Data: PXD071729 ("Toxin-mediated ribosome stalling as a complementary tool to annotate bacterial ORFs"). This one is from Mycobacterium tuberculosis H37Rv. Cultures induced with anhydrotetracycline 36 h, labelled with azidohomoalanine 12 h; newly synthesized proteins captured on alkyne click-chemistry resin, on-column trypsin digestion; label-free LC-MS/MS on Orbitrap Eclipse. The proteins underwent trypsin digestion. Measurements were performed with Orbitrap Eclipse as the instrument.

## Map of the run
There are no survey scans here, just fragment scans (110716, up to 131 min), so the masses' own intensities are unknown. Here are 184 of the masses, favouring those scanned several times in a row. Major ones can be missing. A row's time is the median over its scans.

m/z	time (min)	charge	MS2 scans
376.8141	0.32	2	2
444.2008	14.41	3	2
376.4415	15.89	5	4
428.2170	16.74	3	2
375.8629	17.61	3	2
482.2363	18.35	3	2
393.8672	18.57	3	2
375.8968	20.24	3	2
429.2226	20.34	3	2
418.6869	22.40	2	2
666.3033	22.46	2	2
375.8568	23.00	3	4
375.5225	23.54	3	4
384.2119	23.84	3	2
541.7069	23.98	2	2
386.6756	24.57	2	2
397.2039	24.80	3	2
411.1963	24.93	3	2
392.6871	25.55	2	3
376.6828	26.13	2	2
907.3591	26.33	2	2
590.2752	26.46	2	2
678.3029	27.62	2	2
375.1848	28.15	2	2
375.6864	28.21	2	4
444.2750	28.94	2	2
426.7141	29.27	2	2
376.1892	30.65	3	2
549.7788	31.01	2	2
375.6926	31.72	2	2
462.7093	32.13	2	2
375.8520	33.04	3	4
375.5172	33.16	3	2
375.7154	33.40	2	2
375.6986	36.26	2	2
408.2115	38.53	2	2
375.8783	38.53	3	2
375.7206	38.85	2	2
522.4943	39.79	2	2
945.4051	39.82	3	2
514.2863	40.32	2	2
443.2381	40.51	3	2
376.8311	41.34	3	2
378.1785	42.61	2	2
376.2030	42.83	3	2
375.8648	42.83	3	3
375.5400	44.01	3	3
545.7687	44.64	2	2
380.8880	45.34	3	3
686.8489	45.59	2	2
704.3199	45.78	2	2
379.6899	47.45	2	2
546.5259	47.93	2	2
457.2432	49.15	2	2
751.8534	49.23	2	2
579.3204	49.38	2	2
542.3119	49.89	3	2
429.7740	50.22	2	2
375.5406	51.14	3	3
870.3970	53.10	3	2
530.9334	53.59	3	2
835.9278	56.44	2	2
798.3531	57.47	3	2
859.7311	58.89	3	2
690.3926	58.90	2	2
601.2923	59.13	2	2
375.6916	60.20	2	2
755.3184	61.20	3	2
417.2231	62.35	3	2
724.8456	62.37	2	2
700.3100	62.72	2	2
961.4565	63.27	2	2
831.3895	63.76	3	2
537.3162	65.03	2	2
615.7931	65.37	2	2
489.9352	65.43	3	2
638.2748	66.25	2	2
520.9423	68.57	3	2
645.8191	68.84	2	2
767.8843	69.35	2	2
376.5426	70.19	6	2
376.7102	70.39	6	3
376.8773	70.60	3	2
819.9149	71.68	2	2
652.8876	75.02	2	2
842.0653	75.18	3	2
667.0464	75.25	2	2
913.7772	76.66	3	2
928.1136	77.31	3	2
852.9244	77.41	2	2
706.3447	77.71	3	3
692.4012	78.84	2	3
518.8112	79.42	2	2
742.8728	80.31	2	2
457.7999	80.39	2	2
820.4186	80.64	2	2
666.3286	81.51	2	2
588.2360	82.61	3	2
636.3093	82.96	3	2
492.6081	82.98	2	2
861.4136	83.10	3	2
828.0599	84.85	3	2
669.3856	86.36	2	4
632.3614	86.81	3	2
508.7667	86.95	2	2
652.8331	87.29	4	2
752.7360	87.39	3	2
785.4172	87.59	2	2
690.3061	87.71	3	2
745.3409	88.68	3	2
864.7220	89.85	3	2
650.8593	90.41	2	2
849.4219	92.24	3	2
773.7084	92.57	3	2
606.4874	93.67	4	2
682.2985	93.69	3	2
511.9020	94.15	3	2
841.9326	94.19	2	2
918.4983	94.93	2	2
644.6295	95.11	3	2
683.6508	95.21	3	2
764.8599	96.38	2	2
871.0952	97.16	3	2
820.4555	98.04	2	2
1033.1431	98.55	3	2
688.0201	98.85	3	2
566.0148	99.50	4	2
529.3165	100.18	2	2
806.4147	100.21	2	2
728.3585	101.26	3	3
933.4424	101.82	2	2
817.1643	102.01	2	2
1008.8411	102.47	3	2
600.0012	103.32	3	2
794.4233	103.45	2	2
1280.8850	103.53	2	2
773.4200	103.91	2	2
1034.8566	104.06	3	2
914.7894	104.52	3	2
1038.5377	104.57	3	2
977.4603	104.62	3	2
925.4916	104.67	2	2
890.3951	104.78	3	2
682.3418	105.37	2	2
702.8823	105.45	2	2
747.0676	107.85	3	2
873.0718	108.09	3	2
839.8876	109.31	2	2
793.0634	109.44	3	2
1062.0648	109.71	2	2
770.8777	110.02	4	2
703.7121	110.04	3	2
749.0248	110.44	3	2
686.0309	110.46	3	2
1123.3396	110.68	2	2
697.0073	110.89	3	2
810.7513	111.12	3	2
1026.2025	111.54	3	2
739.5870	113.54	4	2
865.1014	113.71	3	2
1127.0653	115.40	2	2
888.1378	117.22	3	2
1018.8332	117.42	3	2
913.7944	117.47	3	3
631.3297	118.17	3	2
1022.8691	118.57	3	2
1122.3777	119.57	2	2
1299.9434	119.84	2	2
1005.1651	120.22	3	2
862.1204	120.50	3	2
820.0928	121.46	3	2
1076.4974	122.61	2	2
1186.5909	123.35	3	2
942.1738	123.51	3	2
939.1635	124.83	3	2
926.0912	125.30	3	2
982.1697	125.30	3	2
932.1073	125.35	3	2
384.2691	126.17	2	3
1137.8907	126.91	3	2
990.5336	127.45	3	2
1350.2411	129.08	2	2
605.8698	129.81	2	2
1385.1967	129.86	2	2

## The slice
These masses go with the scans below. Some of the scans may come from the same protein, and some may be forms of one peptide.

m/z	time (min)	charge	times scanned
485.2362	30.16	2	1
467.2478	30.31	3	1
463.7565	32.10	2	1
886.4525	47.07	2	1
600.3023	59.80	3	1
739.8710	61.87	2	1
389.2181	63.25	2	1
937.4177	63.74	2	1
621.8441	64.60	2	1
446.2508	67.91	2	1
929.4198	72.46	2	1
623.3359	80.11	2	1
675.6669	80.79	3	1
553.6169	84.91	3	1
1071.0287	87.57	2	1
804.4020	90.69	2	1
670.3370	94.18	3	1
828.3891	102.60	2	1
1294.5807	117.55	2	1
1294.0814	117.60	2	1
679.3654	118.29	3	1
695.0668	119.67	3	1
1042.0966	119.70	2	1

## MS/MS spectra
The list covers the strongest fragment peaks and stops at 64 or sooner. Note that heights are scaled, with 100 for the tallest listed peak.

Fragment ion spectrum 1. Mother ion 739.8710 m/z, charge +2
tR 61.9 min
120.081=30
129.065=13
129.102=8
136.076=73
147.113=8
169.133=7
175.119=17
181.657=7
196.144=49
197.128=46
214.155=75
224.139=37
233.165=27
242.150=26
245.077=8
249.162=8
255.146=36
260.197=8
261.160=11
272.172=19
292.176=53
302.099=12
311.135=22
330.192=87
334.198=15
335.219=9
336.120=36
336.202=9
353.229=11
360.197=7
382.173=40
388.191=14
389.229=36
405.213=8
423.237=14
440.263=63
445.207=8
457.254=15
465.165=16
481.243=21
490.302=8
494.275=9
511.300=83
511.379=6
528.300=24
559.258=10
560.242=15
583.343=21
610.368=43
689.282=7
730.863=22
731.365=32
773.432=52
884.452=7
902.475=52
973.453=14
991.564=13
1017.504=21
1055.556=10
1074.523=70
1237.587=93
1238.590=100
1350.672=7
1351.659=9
Ions assigned:
mz,ion
1238.590,y(11) M+1
1237.587,y(11)
511.300,y(5)
214.155,a(2)
136.076,immonium Y
1074.523,y(10)
440.263,y(4)
773.432,y(7)
902.475,y(8)
610.368,y(6)
224.139,b(2)-H2O
336.120,int(YGD)
255.146,y(2)-NH3
731.365,precursor-H2O 2+ M+1
242.150,b(2)
730.863,precursor-H2O 2+
1017.504,y(9)
272.172,y(2)
175.119,y(1)
465.165,int(YGDE)
423.237,y(4)-NH3
388.191,b(3)-NH3
302.099,int(GDE)
559.258,b(5)-H2O
494.275,y(5)-NH3
445.207,b(4)-NH3
245.077,int(DE)
405.213,b(3)
689.282,b(6)-NH3
1350.672,y(12)
Ranked matches:
1. QLYGDEYVAPAPR (0.99)
Protein: DNA topoisomerase 1 (topA, P9WG49)

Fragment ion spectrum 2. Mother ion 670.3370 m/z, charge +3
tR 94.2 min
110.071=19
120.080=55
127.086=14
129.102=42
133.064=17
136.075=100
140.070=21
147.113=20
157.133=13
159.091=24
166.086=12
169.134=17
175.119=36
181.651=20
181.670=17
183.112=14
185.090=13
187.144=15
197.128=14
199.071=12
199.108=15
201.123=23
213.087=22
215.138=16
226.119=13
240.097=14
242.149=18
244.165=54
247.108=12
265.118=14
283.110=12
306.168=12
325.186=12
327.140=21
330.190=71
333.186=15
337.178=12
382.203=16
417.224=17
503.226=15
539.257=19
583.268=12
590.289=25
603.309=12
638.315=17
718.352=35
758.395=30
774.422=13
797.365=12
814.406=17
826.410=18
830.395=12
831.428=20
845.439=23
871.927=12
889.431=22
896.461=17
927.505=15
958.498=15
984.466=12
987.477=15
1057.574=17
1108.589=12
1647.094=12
Ions assigned:
mz,ion
136.075,immonium Y
120.080,immonium F
175.119,y(1)
718.352,y(6)
758.395,b(6)
590.289,y(5)
889.431,b(7)
831.428,y(7)
539.257,b(9) 2+
417.224,b(3)
814.406,y(7)-NH3
333.186,y(3)
830.395,b(14)-NH3 2+
306.168,b(5) 2+
Ranked matches:
1. RPYPPFMTSTLQQEASR (0.99)
Protein: DNA topoisomerase 1 (topA, P9WG49)

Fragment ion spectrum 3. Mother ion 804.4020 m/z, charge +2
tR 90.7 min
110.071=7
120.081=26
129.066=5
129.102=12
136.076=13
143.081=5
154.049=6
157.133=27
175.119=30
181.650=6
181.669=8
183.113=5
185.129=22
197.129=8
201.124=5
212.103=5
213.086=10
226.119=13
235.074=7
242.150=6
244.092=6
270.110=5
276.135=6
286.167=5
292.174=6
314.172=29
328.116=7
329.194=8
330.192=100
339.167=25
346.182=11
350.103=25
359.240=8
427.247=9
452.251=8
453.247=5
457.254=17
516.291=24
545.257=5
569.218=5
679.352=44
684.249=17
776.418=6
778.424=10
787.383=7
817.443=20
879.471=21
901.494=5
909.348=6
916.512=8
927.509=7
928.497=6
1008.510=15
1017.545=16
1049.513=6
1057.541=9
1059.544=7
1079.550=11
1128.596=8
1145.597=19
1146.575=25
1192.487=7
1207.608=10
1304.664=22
Ions assigned:
mz,ion
175.119,y(1)
350.103,b(3)
817.443,y(7)
1145.597,y(10)
1017.545,y(9)
1128.596,y(10)-NH3
359.240,y(3)
916.512,y(8)
235.074,b(2)
Ranked matches:
1. SM[Oxidation]DLQTVTLEDALR (0.99)
Protein: DNA topoisomerase 1 (topA, P9WG49)
Probable second peptide in the scan: AIEIPDGSPDDPGAAETVYGLGNR, charge 3, m/z 805.39; its peaks: b(2) 185.129, b(3) 314.172, y(3) 346.182, y(5) 516.291, y(6) 679.352, y(7) 778.424, y(8) 879.471, y(9) 1008.510, y(10) 1079.550, y(12) 1207.608, y(13) 1304.664

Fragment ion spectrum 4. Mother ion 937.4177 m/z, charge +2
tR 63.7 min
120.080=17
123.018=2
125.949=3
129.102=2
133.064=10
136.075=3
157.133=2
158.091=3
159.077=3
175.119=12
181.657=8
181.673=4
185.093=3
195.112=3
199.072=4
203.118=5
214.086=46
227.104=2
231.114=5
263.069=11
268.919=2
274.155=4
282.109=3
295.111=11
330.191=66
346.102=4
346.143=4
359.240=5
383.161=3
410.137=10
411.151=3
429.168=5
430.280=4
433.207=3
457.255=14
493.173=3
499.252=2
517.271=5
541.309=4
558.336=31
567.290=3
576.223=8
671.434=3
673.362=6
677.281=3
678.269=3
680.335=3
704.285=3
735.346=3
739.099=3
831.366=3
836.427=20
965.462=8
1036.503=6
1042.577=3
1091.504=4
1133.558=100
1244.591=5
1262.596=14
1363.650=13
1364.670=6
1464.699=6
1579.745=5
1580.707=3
Ions assigned:
mz,ion
1133.558,y(10)
558.336,y(5)
836.427,y(7)
120.080,immonium F
1262.596,y(11)
1363.650,y(12)
175.119,y(1)
295.111,b(2)
263.069,int(M[Oxidation]D)
410.137,b(3)
965.462,y(8)
1036.503,y(9)
1464.699,y(13)
673.362,y(6)
359.240,y(3)
1244.591,y(11)-H2O
231.114,b(2)-CH4SO
541.309,y(5)-NH3
430.280,y(4)
704.285,int(PAEYDQ)
677.281,b(6)-CH4SO
136.075,immonium Y
567.290,y(10) 2+
158.091,y(1)-NH3
493.173,b(4)-H2O
227.104,int(EP)
Ranked matches:
1. FM[Oxidation]DTTEPAEYDQAALR (0.99)
Protein: Uncharacterized protein Rv2715 (Rv2715, P9WNH3)

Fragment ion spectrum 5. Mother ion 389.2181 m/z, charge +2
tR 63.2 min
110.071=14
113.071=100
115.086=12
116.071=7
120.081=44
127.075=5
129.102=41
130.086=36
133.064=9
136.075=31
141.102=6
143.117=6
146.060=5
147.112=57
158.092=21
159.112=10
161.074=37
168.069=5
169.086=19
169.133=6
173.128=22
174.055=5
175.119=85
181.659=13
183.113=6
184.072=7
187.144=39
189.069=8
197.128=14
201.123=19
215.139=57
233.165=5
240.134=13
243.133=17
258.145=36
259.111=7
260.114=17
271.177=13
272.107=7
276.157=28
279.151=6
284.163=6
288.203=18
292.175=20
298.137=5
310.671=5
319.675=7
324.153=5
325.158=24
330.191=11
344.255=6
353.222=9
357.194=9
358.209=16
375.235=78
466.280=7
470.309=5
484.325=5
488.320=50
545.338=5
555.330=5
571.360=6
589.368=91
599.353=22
Ions assigned:
mz,ion
589.368,y(5)
175.119,y(1)
375.235,y(3)
488.320,y(4)
161.074,a(2)
158.092,y(1)-NH3
288.203,y(2)
358.209,y(3)-NH3
271.177,y(2)-NH3
189.069,b(2)
272.107,b(3)-H2O
571.360,y(5)-H2O
470.309,y(4)-H2O
Ranked matches:
1. GMTLSLR (0.95)
Protein: DNA topoisomerase 1 (topA, P9WG49)

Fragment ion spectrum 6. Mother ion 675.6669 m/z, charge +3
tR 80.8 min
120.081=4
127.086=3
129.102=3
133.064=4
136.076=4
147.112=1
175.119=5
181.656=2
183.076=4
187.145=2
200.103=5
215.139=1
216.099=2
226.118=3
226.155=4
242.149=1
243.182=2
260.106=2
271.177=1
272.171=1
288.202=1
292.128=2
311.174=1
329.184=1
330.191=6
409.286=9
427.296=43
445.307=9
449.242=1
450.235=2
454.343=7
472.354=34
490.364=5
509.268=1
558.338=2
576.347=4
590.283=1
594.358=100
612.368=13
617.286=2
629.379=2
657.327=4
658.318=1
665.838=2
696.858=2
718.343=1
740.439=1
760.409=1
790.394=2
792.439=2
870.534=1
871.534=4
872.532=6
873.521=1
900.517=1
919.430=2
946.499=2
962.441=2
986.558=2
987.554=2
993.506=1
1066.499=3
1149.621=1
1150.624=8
Compared with scan 2, the neutral mass is about 15.99 Da heavier. The peaks in common include scan 2's y(1), y(5) and y(6).
Ions assigned:
mz,ion
175.119,y(1)
136.076,immonium Y
120.081,immonium F
590.283,y(5)
718.343,y(6)
Ranked matches:
1. RPYPPFM[Oxidation]TSTLQQEASR (0.60)
Protein: DNA topoisomerase 1 (topA, P9WG49), if the peptide is right

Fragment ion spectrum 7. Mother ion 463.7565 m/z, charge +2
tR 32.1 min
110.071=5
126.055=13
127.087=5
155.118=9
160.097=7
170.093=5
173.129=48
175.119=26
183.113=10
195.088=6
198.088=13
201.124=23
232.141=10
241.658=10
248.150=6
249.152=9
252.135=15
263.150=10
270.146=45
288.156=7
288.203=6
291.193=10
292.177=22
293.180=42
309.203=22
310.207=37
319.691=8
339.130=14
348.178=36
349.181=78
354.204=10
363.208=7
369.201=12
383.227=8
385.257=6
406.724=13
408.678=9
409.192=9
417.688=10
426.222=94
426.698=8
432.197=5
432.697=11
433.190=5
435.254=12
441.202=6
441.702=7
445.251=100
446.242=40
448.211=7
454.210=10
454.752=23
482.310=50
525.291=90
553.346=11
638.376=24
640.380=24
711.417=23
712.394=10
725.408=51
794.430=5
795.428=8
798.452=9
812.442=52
Ions assigned:
mz,ion
482.310,y(4)
175.119,y(1)
640.380,y(6)
454.752,precursor-H2O 2+
711.417,y(7)
198.088,b(2)-H2O
553.346,y(5)
241.658,y(4) 2+
798.452,y(8)
385.257,y(3)
288.203,y(2)
Ranked matches:
1. QSASAPPLR (0.99)
Protein: DNA topoisomerase 1 (topA, P9WG49)
Probable second peptide in the scan: LSSLVGHGR, charge 2, m/z 463.26; its peaks: b(2) 201.124, y(2) 232.141, b(3) 288.156, y(3) 369.201, y(4) 426.222, y(5) 525.291, y(6) 638.376, y(7) 725.408, y(8) 812.442

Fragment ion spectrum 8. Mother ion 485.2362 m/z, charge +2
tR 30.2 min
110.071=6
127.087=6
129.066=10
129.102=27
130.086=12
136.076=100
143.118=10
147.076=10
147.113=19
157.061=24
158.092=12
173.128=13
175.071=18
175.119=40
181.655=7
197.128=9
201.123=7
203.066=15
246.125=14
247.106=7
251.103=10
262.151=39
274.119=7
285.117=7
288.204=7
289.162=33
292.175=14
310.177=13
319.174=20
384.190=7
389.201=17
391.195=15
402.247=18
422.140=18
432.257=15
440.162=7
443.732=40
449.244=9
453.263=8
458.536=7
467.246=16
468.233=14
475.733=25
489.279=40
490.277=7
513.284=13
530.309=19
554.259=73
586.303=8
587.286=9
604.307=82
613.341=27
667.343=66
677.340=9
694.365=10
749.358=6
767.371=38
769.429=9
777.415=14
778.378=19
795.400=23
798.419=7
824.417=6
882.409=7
Ions assigned:
mz,ion
136.076,immonium Y
554.259,y(4)
667.343,y(5)
175.119,y(1)
262.151,y(2)
157.061,b(2)-H2O
795.400,y(6)
778.378,y(6)-NH3
175.071,b(2)
389.201,y(6)-H2O 2+
391.195,y(3)
158.092,y(1)-NH3
147.076,a(2)
285.117,b(3)-H2O
Ranked matches:
1. SSQLYESR (0.99)
Protein: Nitrate reductase-like protein NarX (narX, P9WJQ1)

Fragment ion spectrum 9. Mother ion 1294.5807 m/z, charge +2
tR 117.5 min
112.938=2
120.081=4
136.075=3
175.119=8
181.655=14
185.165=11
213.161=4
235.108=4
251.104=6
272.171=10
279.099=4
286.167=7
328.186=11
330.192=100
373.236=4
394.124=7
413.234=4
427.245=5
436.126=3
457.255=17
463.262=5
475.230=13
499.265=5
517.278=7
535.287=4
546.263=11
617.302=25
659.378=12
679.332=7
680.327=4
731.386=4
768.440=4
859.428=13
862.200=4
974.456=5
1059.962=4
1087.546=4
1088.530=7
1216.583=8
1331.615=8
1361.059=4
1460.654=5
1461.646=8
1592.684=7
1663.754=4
Ions assigned:
mz,ion
617.302,y(6)
859.428,y(8)
475.230,y(4)
546.263,y(5)
185.165,a(2)
328.186,b(3)
1216.583,y(11)
1461.646,y(13) M+1
1331.615,y(12)
175.119,y(1)
394.124,int(DYD)
1460.654,y(13)
974.456,y(9)
1087.546,y(10)
120.081,immonium F
213.161,b(2)
136.075,immonium Y
Ranked matches:
1. LVDYDFTAAMEDELDEIAAGNER isolated at M+1 (0.99)
Protein: DNA topoisomerase 1 (topA, P9WG49)

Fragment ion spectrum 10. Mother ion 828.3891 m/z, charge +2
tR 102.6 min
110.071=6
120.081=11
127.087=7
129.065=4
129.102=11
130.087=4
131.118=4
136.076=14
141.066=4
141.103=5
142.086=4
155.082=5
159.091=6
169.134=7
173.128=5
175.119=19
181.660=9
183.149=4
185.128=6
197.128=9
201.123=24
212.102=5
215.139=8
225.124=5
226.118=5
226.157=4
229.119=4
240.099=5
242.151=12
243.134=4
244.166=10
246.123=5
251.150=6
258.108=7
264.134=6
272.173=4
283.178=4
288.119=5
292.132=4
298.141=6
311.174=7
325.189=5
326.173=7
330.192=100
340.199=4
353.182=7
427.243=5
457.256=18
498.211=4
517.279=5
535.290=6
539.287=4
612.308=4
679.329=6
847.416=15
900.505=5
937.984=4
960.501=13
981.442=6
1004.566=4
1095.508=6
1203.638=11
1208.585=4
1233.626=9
Ions assigned:
mz,ion
175.119,y(1)
847.416,y(7)
136.076,immonium Y
960.501,y(8)
264.134,a(2)
159.091,immonium W
292.132,b(2)
Ranked matches:
1. QYMSWISLEDEVR (0.90)
Protein: Epimerase family protein Rv2216 (Rv2216, P9WGP7)

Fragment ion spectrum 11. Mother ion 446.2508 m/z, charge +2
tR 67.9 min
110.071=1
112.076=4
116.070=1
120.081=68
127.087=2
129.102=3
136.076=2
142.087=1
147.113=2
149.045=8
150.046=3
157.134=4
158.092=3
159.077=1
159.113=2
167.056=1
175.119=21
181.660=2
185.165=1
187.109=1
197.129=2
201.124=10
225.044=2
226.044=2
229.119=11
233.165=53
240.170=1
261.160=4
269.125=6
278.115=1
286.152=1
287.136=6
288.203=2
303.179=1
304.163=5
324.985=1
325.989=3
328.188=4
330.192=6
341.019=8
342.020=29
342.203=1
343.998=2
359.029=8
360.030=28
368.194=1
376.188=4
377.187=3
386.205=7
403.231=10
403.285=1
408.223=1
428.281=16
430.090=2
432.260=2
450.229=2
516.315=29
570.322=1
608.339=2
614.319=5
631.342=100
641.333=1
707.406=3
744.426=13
Ions assigned:
mz,ion
631.342,y(5)
120.081,immonium F
233.165,a(2)
516.315,y(4)
175.119,y(1)
744.426,y(6)
229.119,int(ID)
403.231,y(3)
201.124,int(ID-CO)
386.205,y(3)-NH3
287.136,y(2)-NH3
304.163,y(2)
614.319,y(5)-NH3
261.160,b(2)
376.188,b(3)
328.188,int(DIV)
158.092,y(1)-NH3
342.203,int(IDI)
286.152,y(2)-H2O
Ranked matches:
1. FIDIVER (0.99)
Protein: Uncharacterized protein Rv2715 (Rv2715, P9WNH3)

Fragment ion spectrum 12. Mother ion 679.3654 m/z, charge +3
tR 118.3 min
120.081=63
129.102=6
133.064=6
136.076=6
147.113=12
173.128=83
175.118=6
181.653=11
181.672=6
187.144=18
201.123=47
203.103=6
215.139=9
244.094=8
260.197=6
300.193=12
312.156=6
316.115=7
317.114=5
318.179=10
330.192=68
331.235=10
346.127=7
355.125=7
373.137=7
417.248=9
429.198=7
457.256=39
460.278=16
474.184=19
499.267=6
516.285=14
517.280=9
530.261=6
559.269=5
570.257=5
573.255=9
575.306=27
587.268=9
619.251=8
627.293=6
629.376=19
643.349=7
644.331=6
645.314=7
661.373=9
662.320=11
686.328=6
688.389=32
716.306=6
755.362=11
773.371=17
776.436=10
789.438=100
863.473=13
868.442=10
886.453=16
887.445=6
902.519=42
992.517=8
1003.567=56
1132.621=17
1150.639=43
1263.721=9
Ions assigned:
mz,ion
789.438,y(7)
173.128,a(2)
120.081,immonium F
1003.567,y(9)
201.123,b(2)
1150.639,y(10)
902.519,y(8)
688.389,y(6)
575.306,y(5)
474.184,int(TEDQ)
187.144,int(TI-CO)
1132.621,y(10)-H2O
773.371,b(7)
886.453,b(8)
460.278,y(4)
300.193,b(3)
147.113,y(1)
755.362,b(7)-H2O
331.235,y(3)
868.442,b(8)-H2O
1263.721,y(11)
215.139,int(TI)
244.094,int(DQ)
373.137,int(EDQ)
316.115,int(DEA)
429.198,int(LDEA)
346.127,int(TED)
645.314,b(6)
355.125,int(EDQ-H2O)
129.102,y(1)-H2O
260.197,y(2)
Ranked matches:
1. SLVTEDQIFTITLDEALK (0.99)
Protein: DNA topoisomerase 1 (topA, P9WG49)

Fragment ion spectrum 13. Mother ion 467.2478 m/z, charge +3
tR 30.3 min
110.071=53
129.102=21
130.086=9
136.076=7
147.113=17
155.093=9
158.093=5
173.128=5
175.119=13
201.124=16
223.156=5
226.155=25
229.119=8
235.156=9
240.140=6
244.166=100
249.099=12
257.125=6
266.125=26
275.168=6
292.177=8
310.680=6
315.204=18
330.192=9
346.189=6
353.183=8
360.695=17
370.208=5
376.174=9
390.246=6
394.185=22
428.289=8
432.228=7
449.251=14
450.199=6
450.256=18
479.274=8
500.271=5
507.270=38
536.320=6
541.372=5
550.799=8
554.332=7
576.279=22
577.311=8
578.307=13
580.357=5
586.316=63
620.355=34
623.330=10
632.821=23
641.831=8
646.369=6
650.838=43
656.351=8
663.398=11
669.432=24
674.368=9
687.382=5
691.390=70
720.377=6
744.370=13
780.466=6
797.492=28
Ions assigned:
mz,ion
586.316,y(11) 2+
650.838,y(12) 2+
201.124,a(2)
744.370,y(7)
175.119,y(1)
641.831,y(12)-H2O 2+
577.311,y(11)-H2O 2+
229.119,b(2)
550.799,y(10) 2+
500.271,b(5)
158.093,y(1)-NH3
Ranked matches:
1. VEATVRPENAASR (0.99)
Protein: Ribosomal-protein-alanine acetyltransferase RimJ (Acetylating enzyme for N-terminal of ribosomal protein S5) (rimJ, O05578)
Probable second peptide in the scan: HQQILAPK, charge 2, m/z 467.78; its peaks: y(1) 147.113, y(2) 244.166, b(2) 266.125, y(3) 315.204, b(3) 394.185, y(4) 428.289, b(4) 507.270, y(5) 541.372, b(5) 620.355, y(6) 669.432, b(6) 691.390, y(7) 797.492

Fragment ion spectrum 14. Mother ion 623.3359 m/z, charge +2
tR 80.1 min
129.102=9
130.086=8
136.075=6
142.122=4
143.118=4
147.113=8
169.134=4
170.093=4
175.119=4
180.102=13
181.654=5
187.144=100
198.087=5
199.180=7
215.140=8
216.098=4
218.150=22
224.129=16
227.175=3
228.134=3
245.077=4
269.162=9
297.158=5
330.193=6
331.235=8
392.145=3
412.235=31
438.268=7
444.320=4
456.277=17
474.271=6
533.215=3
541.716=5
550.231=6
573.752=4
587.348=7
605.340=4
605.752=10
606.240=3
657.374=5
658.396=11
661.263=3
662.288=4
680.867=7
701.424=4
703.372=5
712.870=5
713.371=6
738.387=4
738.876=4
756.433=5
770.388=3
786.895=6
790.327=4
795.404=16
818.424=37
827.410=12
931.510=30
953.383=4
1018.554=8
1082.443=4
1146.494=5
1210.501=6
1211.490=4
Ions assigned:
mz,ion
818.424,y(7)
931.510,y(8)
658.396,y(6)
587.348,y(5)
474.271,y(4)
198.087,b(3)-H2O
297.158,b(4)-H2O
175.119,y(1)
216.098,b(3)
Ranked matches:
1. GGTVLC[Carbamidomethyl]AIEVAR (0.99)
Protein: UTP--glucose-1-phosphate uridylyltransferase (galU, O05576)

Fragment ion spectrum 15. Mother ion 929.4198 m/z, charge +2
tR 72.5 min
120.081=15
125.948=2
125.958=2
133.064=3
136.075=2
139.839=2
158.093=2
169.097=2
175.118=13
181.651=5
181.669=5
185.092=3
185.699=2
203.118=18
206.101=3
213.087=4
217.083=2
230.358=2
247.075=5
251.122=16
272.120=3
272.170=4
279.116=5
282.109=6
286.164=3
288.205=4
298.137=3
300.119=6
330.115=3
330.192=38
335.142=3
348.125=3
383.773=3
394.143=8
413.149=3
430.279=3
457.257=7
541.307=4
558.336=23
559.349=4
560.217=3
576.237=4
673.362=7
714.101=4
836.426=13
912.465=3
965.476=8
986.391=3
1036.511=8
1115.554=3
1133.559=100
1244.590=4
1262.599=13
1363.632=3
Compared with scan 4, this peptide measures about 16.00 Da lighter. Recurring here: scan 4's y(4), y(5), y(6), y(7), y(8), y(9), y(10) and y(11). Moved by the same mass: scan 4's b(2) to 279.116, b(3) to 394.143.
Ions assigned:
mz,ion
1133.559,y(10)
558.336,y(5)
251.122,a(2)
120.081,immonium F
1262.599,y(11)
175.118,y(1)
836.426,y(7)
394.143,b(3)
1036.511,y(9)
965.476,y(8)
673.362,y(6)
247.075,int(MD)
279.116,b(2)
288.205,y(2)
541.307,y(5)-NH3
1244.590,y(11)-H2O
298.137,int(EPA)
1115.554,y(10)-H2O
348.125,int(MDT)
430.279,y(4)
330.115,int(MDT-H2O)
217.083,int(DT)
169.097,int(PA)
136.075,immonium Y
158.093,y(1)-NH3
Ranked matches:
1. FMDTTEPAEYDQAALR (0.99)
Protein: Uncharacterized protein Rv2715 (Rv2715, P9WNH3)

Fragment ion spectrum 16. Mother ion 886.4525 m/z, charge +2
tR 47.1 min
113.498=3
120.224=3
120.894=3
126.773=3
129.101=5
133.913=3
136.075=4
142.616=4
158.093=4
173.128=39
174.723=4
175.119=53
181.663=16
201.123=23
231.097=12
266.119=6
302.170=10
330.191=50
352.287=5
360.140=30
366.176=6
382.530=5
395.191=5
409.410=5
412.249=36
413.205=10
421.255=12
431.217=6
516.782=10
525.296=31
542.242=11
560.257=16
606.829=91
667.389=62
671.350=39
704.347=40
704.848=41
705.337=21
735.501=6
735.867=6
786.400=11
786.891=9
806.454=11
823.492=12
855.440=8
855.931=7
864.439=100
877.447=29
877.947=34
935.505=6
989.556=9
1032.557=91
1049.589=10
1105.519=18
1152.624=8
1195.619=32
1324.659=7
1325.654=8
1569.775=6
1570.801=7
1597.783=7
Ions assigned:
mz,ion
606.829,y(11) 2+
1032.557,y(10)-NH3
667.389,y(7)
175.119,y(1)
173.128,a(2)
671.350,y(12) 2+
412.249,y(8) 2+
877.947,precursor-NH3 2+
1195.619,y(11)-NH3
525.296,y(10) 2+
360.140,int(TEE)
877.447,precursor-H2O 2+
201.123,b(2)
1105.519,b(9)
560.257,b(5)
231.097,int(TE)
823.492,y(8)
806.454,y(8)-NH3
786.400,y(14) 2+
542.242,b(5)-H2O
302.170,b(3)
1049.589,y(10)
516.782,y(10)-NH3 2+
413.205,b(4)-H2O
1325.654,y(12)-NH3 M+1
1324.659,y(12)-NH3
1597.783,b(15)
431.217,b(4)
935.505,y(9)-NH3
735.867,y(13) 2+
158.093,y(1)-NH3
136.075,immonium Y
Ranked matches:
1. TVTEEYPERPGPVAAR (0.99)
Protein: NADH-quinone oxidoreductase subunit I (nuoI, P9WJG9)

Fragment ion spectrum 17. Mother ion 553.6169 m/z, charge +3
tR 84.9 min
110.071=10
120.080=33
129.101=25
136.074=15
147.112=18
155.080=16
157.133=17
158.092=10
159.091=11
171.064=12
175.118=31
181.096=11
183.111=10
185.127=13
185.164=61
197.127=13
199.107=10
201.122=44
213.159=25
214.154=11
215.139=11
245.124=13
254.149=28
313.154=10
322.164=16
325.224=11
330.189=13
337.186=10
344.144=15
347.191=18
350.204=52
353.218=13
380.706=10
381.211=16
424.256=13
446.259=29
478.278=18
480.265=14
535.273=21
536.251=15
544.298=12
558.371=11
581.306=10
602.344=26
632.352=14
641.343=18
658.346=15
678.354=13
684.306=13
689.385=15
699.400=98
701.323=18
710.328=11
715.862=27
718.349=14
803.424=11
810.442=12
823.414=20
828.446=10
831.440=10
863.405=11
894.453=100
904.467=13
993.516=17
Ions assigned:
mz,ion
201.122,a(2)
175.118,y(1)
715.862,y(12) 2+
344.144,b(3)
658.346,y(11) 2+
544.298,y(9) 2+
380.706,y(6) 2+
158.092,y(1)-NH3
Ranked matches:
1. DLDIDLVDAQETRR (0.90)
Protein: DNA topoisomerase 1 (topA, P9WG49)
Probable second peptide in the scan: IVALDDVSFK, charge 2, m/z 553.81; its peaks: y(1) 147.112, b(2) 213.159, y(3) 381.211, y(6) 710.328, y(7) 823.414, y(8) 894.453, y(9) 993.516

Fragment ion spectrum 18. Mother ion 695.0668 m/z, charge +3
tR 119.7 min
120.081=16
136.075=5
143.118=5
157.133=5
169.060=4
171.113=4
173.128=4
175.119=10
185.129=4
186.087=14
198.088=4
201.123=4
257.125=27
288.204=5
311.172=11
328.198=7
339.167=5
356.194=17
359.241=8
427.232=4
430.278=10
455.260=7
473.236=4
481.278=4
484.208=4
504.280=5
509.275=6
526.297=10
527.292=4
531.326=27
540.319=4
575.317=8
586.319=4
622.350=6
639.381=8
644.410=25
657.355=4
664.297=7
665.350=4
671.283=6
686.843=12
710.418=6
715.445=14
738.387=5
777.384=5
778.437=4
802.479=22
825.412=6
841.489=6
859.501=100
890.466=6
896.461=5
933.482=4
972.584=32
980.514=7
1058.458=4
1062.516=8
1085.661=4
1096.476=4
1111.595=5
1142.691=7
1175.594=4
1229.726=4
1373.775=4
Ions assigned:
mz,ion
859.501,y(9)
972.584,y(10)
257.125,b(3)
531.326,y(5)
644.410,y(6)
802.479,y(8)
356.194,b(4)
715.445,y(7)
186.087,b(2)
526.297,b(6)
430.278,y(4)
175.119,y(1)
639.381,b(7)
359.241,y(3)
980.514,b(12)-H2O
328.198,a(4)
1142.691,y(12)
455.260,b(5)
509.275,b(6)-NH3
622.350,b(7)-NH3
710.418,b(8)
841.489,y(9)-H2O
339.167,b(4)-NH3
288.204,y(2)
157.133,int(AI-CO)
143.118,int(AV-CO)
1229.726,y(13)
1085.661,y(11)
1373.775,y(15)
171.113,int(AV)
169.060,b(2)-NH3
185.129,int(AI)
Ranked matches:
1. ANAVVAIAGSSGLIGSALTAALR (0.99)
Protein: Epimerase family protein Rv2216 (Rv2216, P9WGP7)

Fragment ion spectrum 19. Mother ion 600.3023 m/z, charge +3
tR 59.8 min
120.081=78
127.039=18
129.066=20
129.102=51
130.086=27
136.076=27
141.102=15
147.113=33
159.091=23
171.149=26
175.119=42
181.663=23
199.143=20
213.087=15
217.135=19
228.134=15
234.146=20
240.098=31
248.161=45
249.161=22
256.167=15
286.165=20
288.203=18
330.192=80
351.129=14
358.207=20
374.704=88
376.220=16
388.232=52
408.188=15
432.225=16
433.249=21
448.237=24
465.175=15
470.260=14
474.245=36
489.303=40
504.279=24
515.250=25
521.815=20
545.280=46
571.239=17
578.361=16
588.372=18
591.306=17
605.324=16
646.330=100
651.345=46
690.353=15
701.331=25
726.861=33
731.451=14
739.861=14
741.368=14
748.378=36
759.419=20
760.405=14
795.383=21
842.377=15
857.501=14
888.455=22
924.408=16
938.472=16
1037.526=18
Ions assigned:
mz,ion
646.330,y(6)
545.280,y(5)
175.119,y(1)
474.245,y(4)
171.149,a(2)
515.250,y(15) 3+
888.455,y(8)
759.419,y(7)
199.143,b(2)
256.167,b(3)
470.260,b(5)
Ranked matches:
1. VVGVDPASGEEITAQNGR (0.99)
Protein: DNA topoisomerase 1 (topA, P9WG49)

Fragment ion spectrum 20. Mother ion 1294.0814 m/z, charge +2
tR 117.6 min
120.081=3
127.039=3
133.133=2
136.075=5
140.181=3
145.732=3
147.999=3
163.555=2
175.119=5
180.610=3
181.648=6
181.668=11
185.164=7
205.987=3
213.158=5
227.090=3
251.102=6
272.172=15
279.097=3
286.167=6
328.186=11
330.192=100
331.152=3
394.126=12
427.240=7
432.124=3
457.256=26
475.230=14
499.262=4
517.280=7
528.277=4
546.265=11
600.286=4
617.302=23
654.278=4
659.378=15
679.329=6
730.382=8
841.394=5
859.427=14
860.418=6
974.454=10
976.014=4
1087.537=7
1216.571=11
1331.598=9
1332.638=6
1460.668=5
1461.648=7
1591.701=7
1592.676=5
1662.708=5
Ions assigned:
mz,ion
617.302,y(6)
859.427,y(8)
475.230,y(4)
394.126,int(DYD)
546.265,y(5)
328.186,b(3)
1216.571,y(11)
974.454,y(9)
1331.598,y(12)
730.382,y(7)
185.164,a(2)
1591.701,y(14)
1087.537,y(10)
213.158,b(2)
1460.668,y(13)
136.075,immonium Y
175.119,y(1)
1662.708,y(15)
600.286,y(11)-NH3 2+
120.081,immonium F
Ranked matches:
1. LVDYDFTAAMEDELDEIAAGNER (0.99)
Protein: DNA topoisomerase 1 (topA, P9WG49)

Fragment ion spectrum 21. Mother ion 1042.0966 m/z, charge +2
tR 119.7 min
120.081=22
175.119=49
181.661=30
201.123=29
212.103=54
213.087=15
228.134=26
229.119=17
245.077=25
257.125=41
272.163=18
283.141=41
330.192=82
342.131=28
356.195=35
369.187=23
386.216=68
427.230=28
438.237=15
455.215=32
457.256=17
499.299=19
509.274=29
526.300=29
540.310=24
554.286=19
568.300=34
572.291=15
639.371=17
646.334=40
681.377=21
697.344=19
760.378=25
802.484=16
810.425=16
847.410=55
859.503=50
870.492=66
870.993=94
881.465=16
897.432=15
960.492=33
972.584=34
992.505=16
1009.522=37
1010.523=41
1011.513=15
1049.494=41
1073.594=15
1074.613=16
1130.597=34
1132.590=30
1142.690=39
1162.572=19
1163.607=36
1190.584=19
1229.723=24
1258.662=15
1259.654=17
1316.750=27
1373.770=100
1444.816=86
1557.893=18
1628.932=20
The same neutral mass as scan 18, at another charge and at about the same time. The peaks in common include scan 18's b(6), y(1), y(8), y(9), y(10), y(12), y(13) and y(15).
Ions assigned:
mz,ion
1373.770,y(15)
1444.816,y(16)
859.503,y(9)
175.119,y(1)
257.125,b(3)
1142.690,y(12)
356.195,b(4)
972.584,y(10)
509.274,b(6)-NH3
526.300,b(6)
1316.750,y(14)
1229.723,y(13)
1628.932,y(18)
272.163,int(SAL)
1557.893,y(17)
802.484,y(8)
438.237,b(5)-NH3
Ranked matches:
1. ANAVVAIAGSSGLIGSALTAALR (0.99)
Protein: Epimerase family protein Rv2216 (Rv2216, P9WGP7)

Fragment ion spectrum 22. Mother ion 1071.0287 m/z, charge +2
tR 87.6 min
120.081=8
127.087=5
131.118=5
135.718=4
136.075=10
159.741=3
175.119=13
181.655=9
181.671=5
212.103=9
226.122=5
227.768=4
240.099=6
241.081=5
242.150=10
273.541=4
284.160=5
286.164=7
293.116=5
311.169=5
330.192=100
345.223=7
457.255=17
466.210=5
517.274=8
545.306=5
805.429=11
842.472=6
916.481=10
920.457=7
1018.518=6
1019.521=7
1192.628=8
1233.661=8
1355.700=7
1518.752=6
Ions assigned:
mz,ion
175.119,y(1)
136.075,immonium Y
916.481,y(9)
1192.628,y(11)
1355.700,y(12)
345.223,y(3)
545.306,y(5)
Ranked matches:
1. TPGATDKDYYLGNVTAEGLR (0.90)
Protein: NADH-quinone oxidoreductase subunit I (nuoI, P9WJG9)

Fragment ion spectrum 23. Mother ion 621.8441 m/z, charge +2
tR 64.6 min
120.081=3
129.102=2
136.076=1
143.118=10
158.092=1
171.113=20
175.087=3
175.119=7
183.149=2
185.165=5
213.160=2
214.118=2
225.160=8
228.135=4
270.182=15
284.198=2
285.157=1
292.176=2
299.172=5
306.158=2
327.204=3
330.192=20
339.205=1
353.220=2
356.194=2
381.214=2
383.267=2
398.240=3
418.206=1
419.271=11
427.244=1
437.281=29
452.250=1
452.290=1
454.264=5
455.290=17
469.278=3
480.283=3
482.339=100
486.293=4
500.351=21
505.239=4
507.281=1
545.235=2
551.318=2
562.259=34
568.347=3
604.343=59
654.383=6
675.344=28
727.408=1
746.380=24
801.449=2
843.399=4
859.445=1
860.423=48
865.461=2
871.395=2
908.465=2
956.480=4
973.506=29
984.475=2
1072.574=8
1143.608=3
Ions assigned:
mz,ion
860.423,y(8)
562.259,y(5)
973.506,y(9)
675.344,y(6)
746.380,y(7)
171.113,b(2)
270.182,b(3)
143.118,a(2)
1072.574,y(10)
175.119,y(1)
299.172,int(LNA)
185.165,int(VL-CO)
956.480,y(9)-NH3
843.399,y(8)-NH3
505.239,y(4)
228.135,int(LN)
480.283,b(5)-NH3
327.204,int(VLN)
398.240,int(AVLN)
1143.608,y(11)
568.347,b(6)
545.235,y(5)-NH3
213.160,int(VL)
356.194,int(NAIG)
551.318,b(6)-NH3
284.198,int(AVL)
383.267,b(4)
418.206,y(3)
158.092,y(1)-NH3
Ranked matches:
1. VAVLNAIGSNER (0.99)
Protein: Uncharacterized protein Rv2715 (Rv2715, P9WNH3)

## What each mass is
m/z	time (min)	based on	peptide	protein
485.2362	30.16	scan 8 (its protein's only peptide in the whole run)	SSQLYESR	narX (rests on one peptide)
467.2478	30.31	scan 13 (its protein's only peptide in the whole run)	VEATVRPENAASR	rimJ (rests on one peptide)
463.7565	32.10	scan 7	QSASAPPLR	topA
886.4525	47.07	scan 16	TVTEEYPERPGPVAAR	nuoI
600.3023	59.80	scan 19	VVGVDPASGEEITAQNGR	topA
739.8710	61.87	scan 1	QLYGDEYVAPAPR	topA
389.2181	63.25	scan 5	GMTLSLR	topA
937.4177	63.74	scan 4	FM[Oxidation]DTTEPAEYDQAALR	Rv2715
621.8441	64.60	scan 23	VAVLNAIGSNER	Rv2715
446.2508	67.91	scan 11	FIDIVER	Rv2715
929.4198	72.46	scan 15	FMDTTEPAEYDQAALR	Rv2715
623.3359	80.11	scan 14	GGTVLC[Carbamidomethyl]AIEVAR	galU
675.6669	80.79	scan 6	RPYPPFM[Oxidation]TSTLQQEASR (uncertain)	topA, if the peptide is right
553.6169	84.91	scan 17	DLDIDLVDAQETRR	topA
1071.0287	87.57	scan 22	TPGATDKDYYLGNVTAEGLR	nuoI
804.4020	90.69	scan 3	SM[Oxidation]DLQTVTLEDALR	topA
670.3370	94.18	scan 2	RPYPPFMTSTLQQEASR	topA
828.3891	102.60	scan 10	QYMSWISLEDEVR	Rv2216
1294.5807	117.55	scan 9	LVDYDFTAAMEDELDEIAAGNER isolated at M+1	topA
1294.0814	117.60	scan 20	LVDYDFTAAMEDELDEIAAGNER	topA
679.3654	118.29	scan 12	SLVTEDQIFTITLDEALK	topA
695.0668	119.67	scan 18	ANAVVAIAGSSGLIGSALTAALR	Rv2216
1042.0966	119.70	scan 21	ANAVVAIAGSSGLIGSALTAALR	Rv2216

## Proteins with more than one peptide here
- Scans 1, 2, 3, 5, 7, 9, 12, 17, 19 and 20: 9 peptides of DNA topoisomerase 1 (topA, P9WG49). These scans cover residues 155-168, 302-318, 364-376, 437-443, 577-599, 769-782, 789-806, 819-836 and 847-855 of its 934 residues. Scan 6 may belong here too.
- Scans 4, 11, 15 and 23: 3 peptides of Uncharacterized protein Rv2715 (Rv2715, P9WNH3). These scans cover residues 285-307 and 327-338 of its 341 residues.
- Scans 10, 18 and 21: 2 peptides of Epimerase family protein Rv2216 (Rv2216, P9WGP7). These scans cover residues 2-24 and 193-205 of its 301 residues.
- Scans 16 and 22: 2 peptides of NADH-quinone oxidoreductase subunit I (nuoI, P9WJG9). These scans cover residues 49-64 and 180-199 of its 211 residues.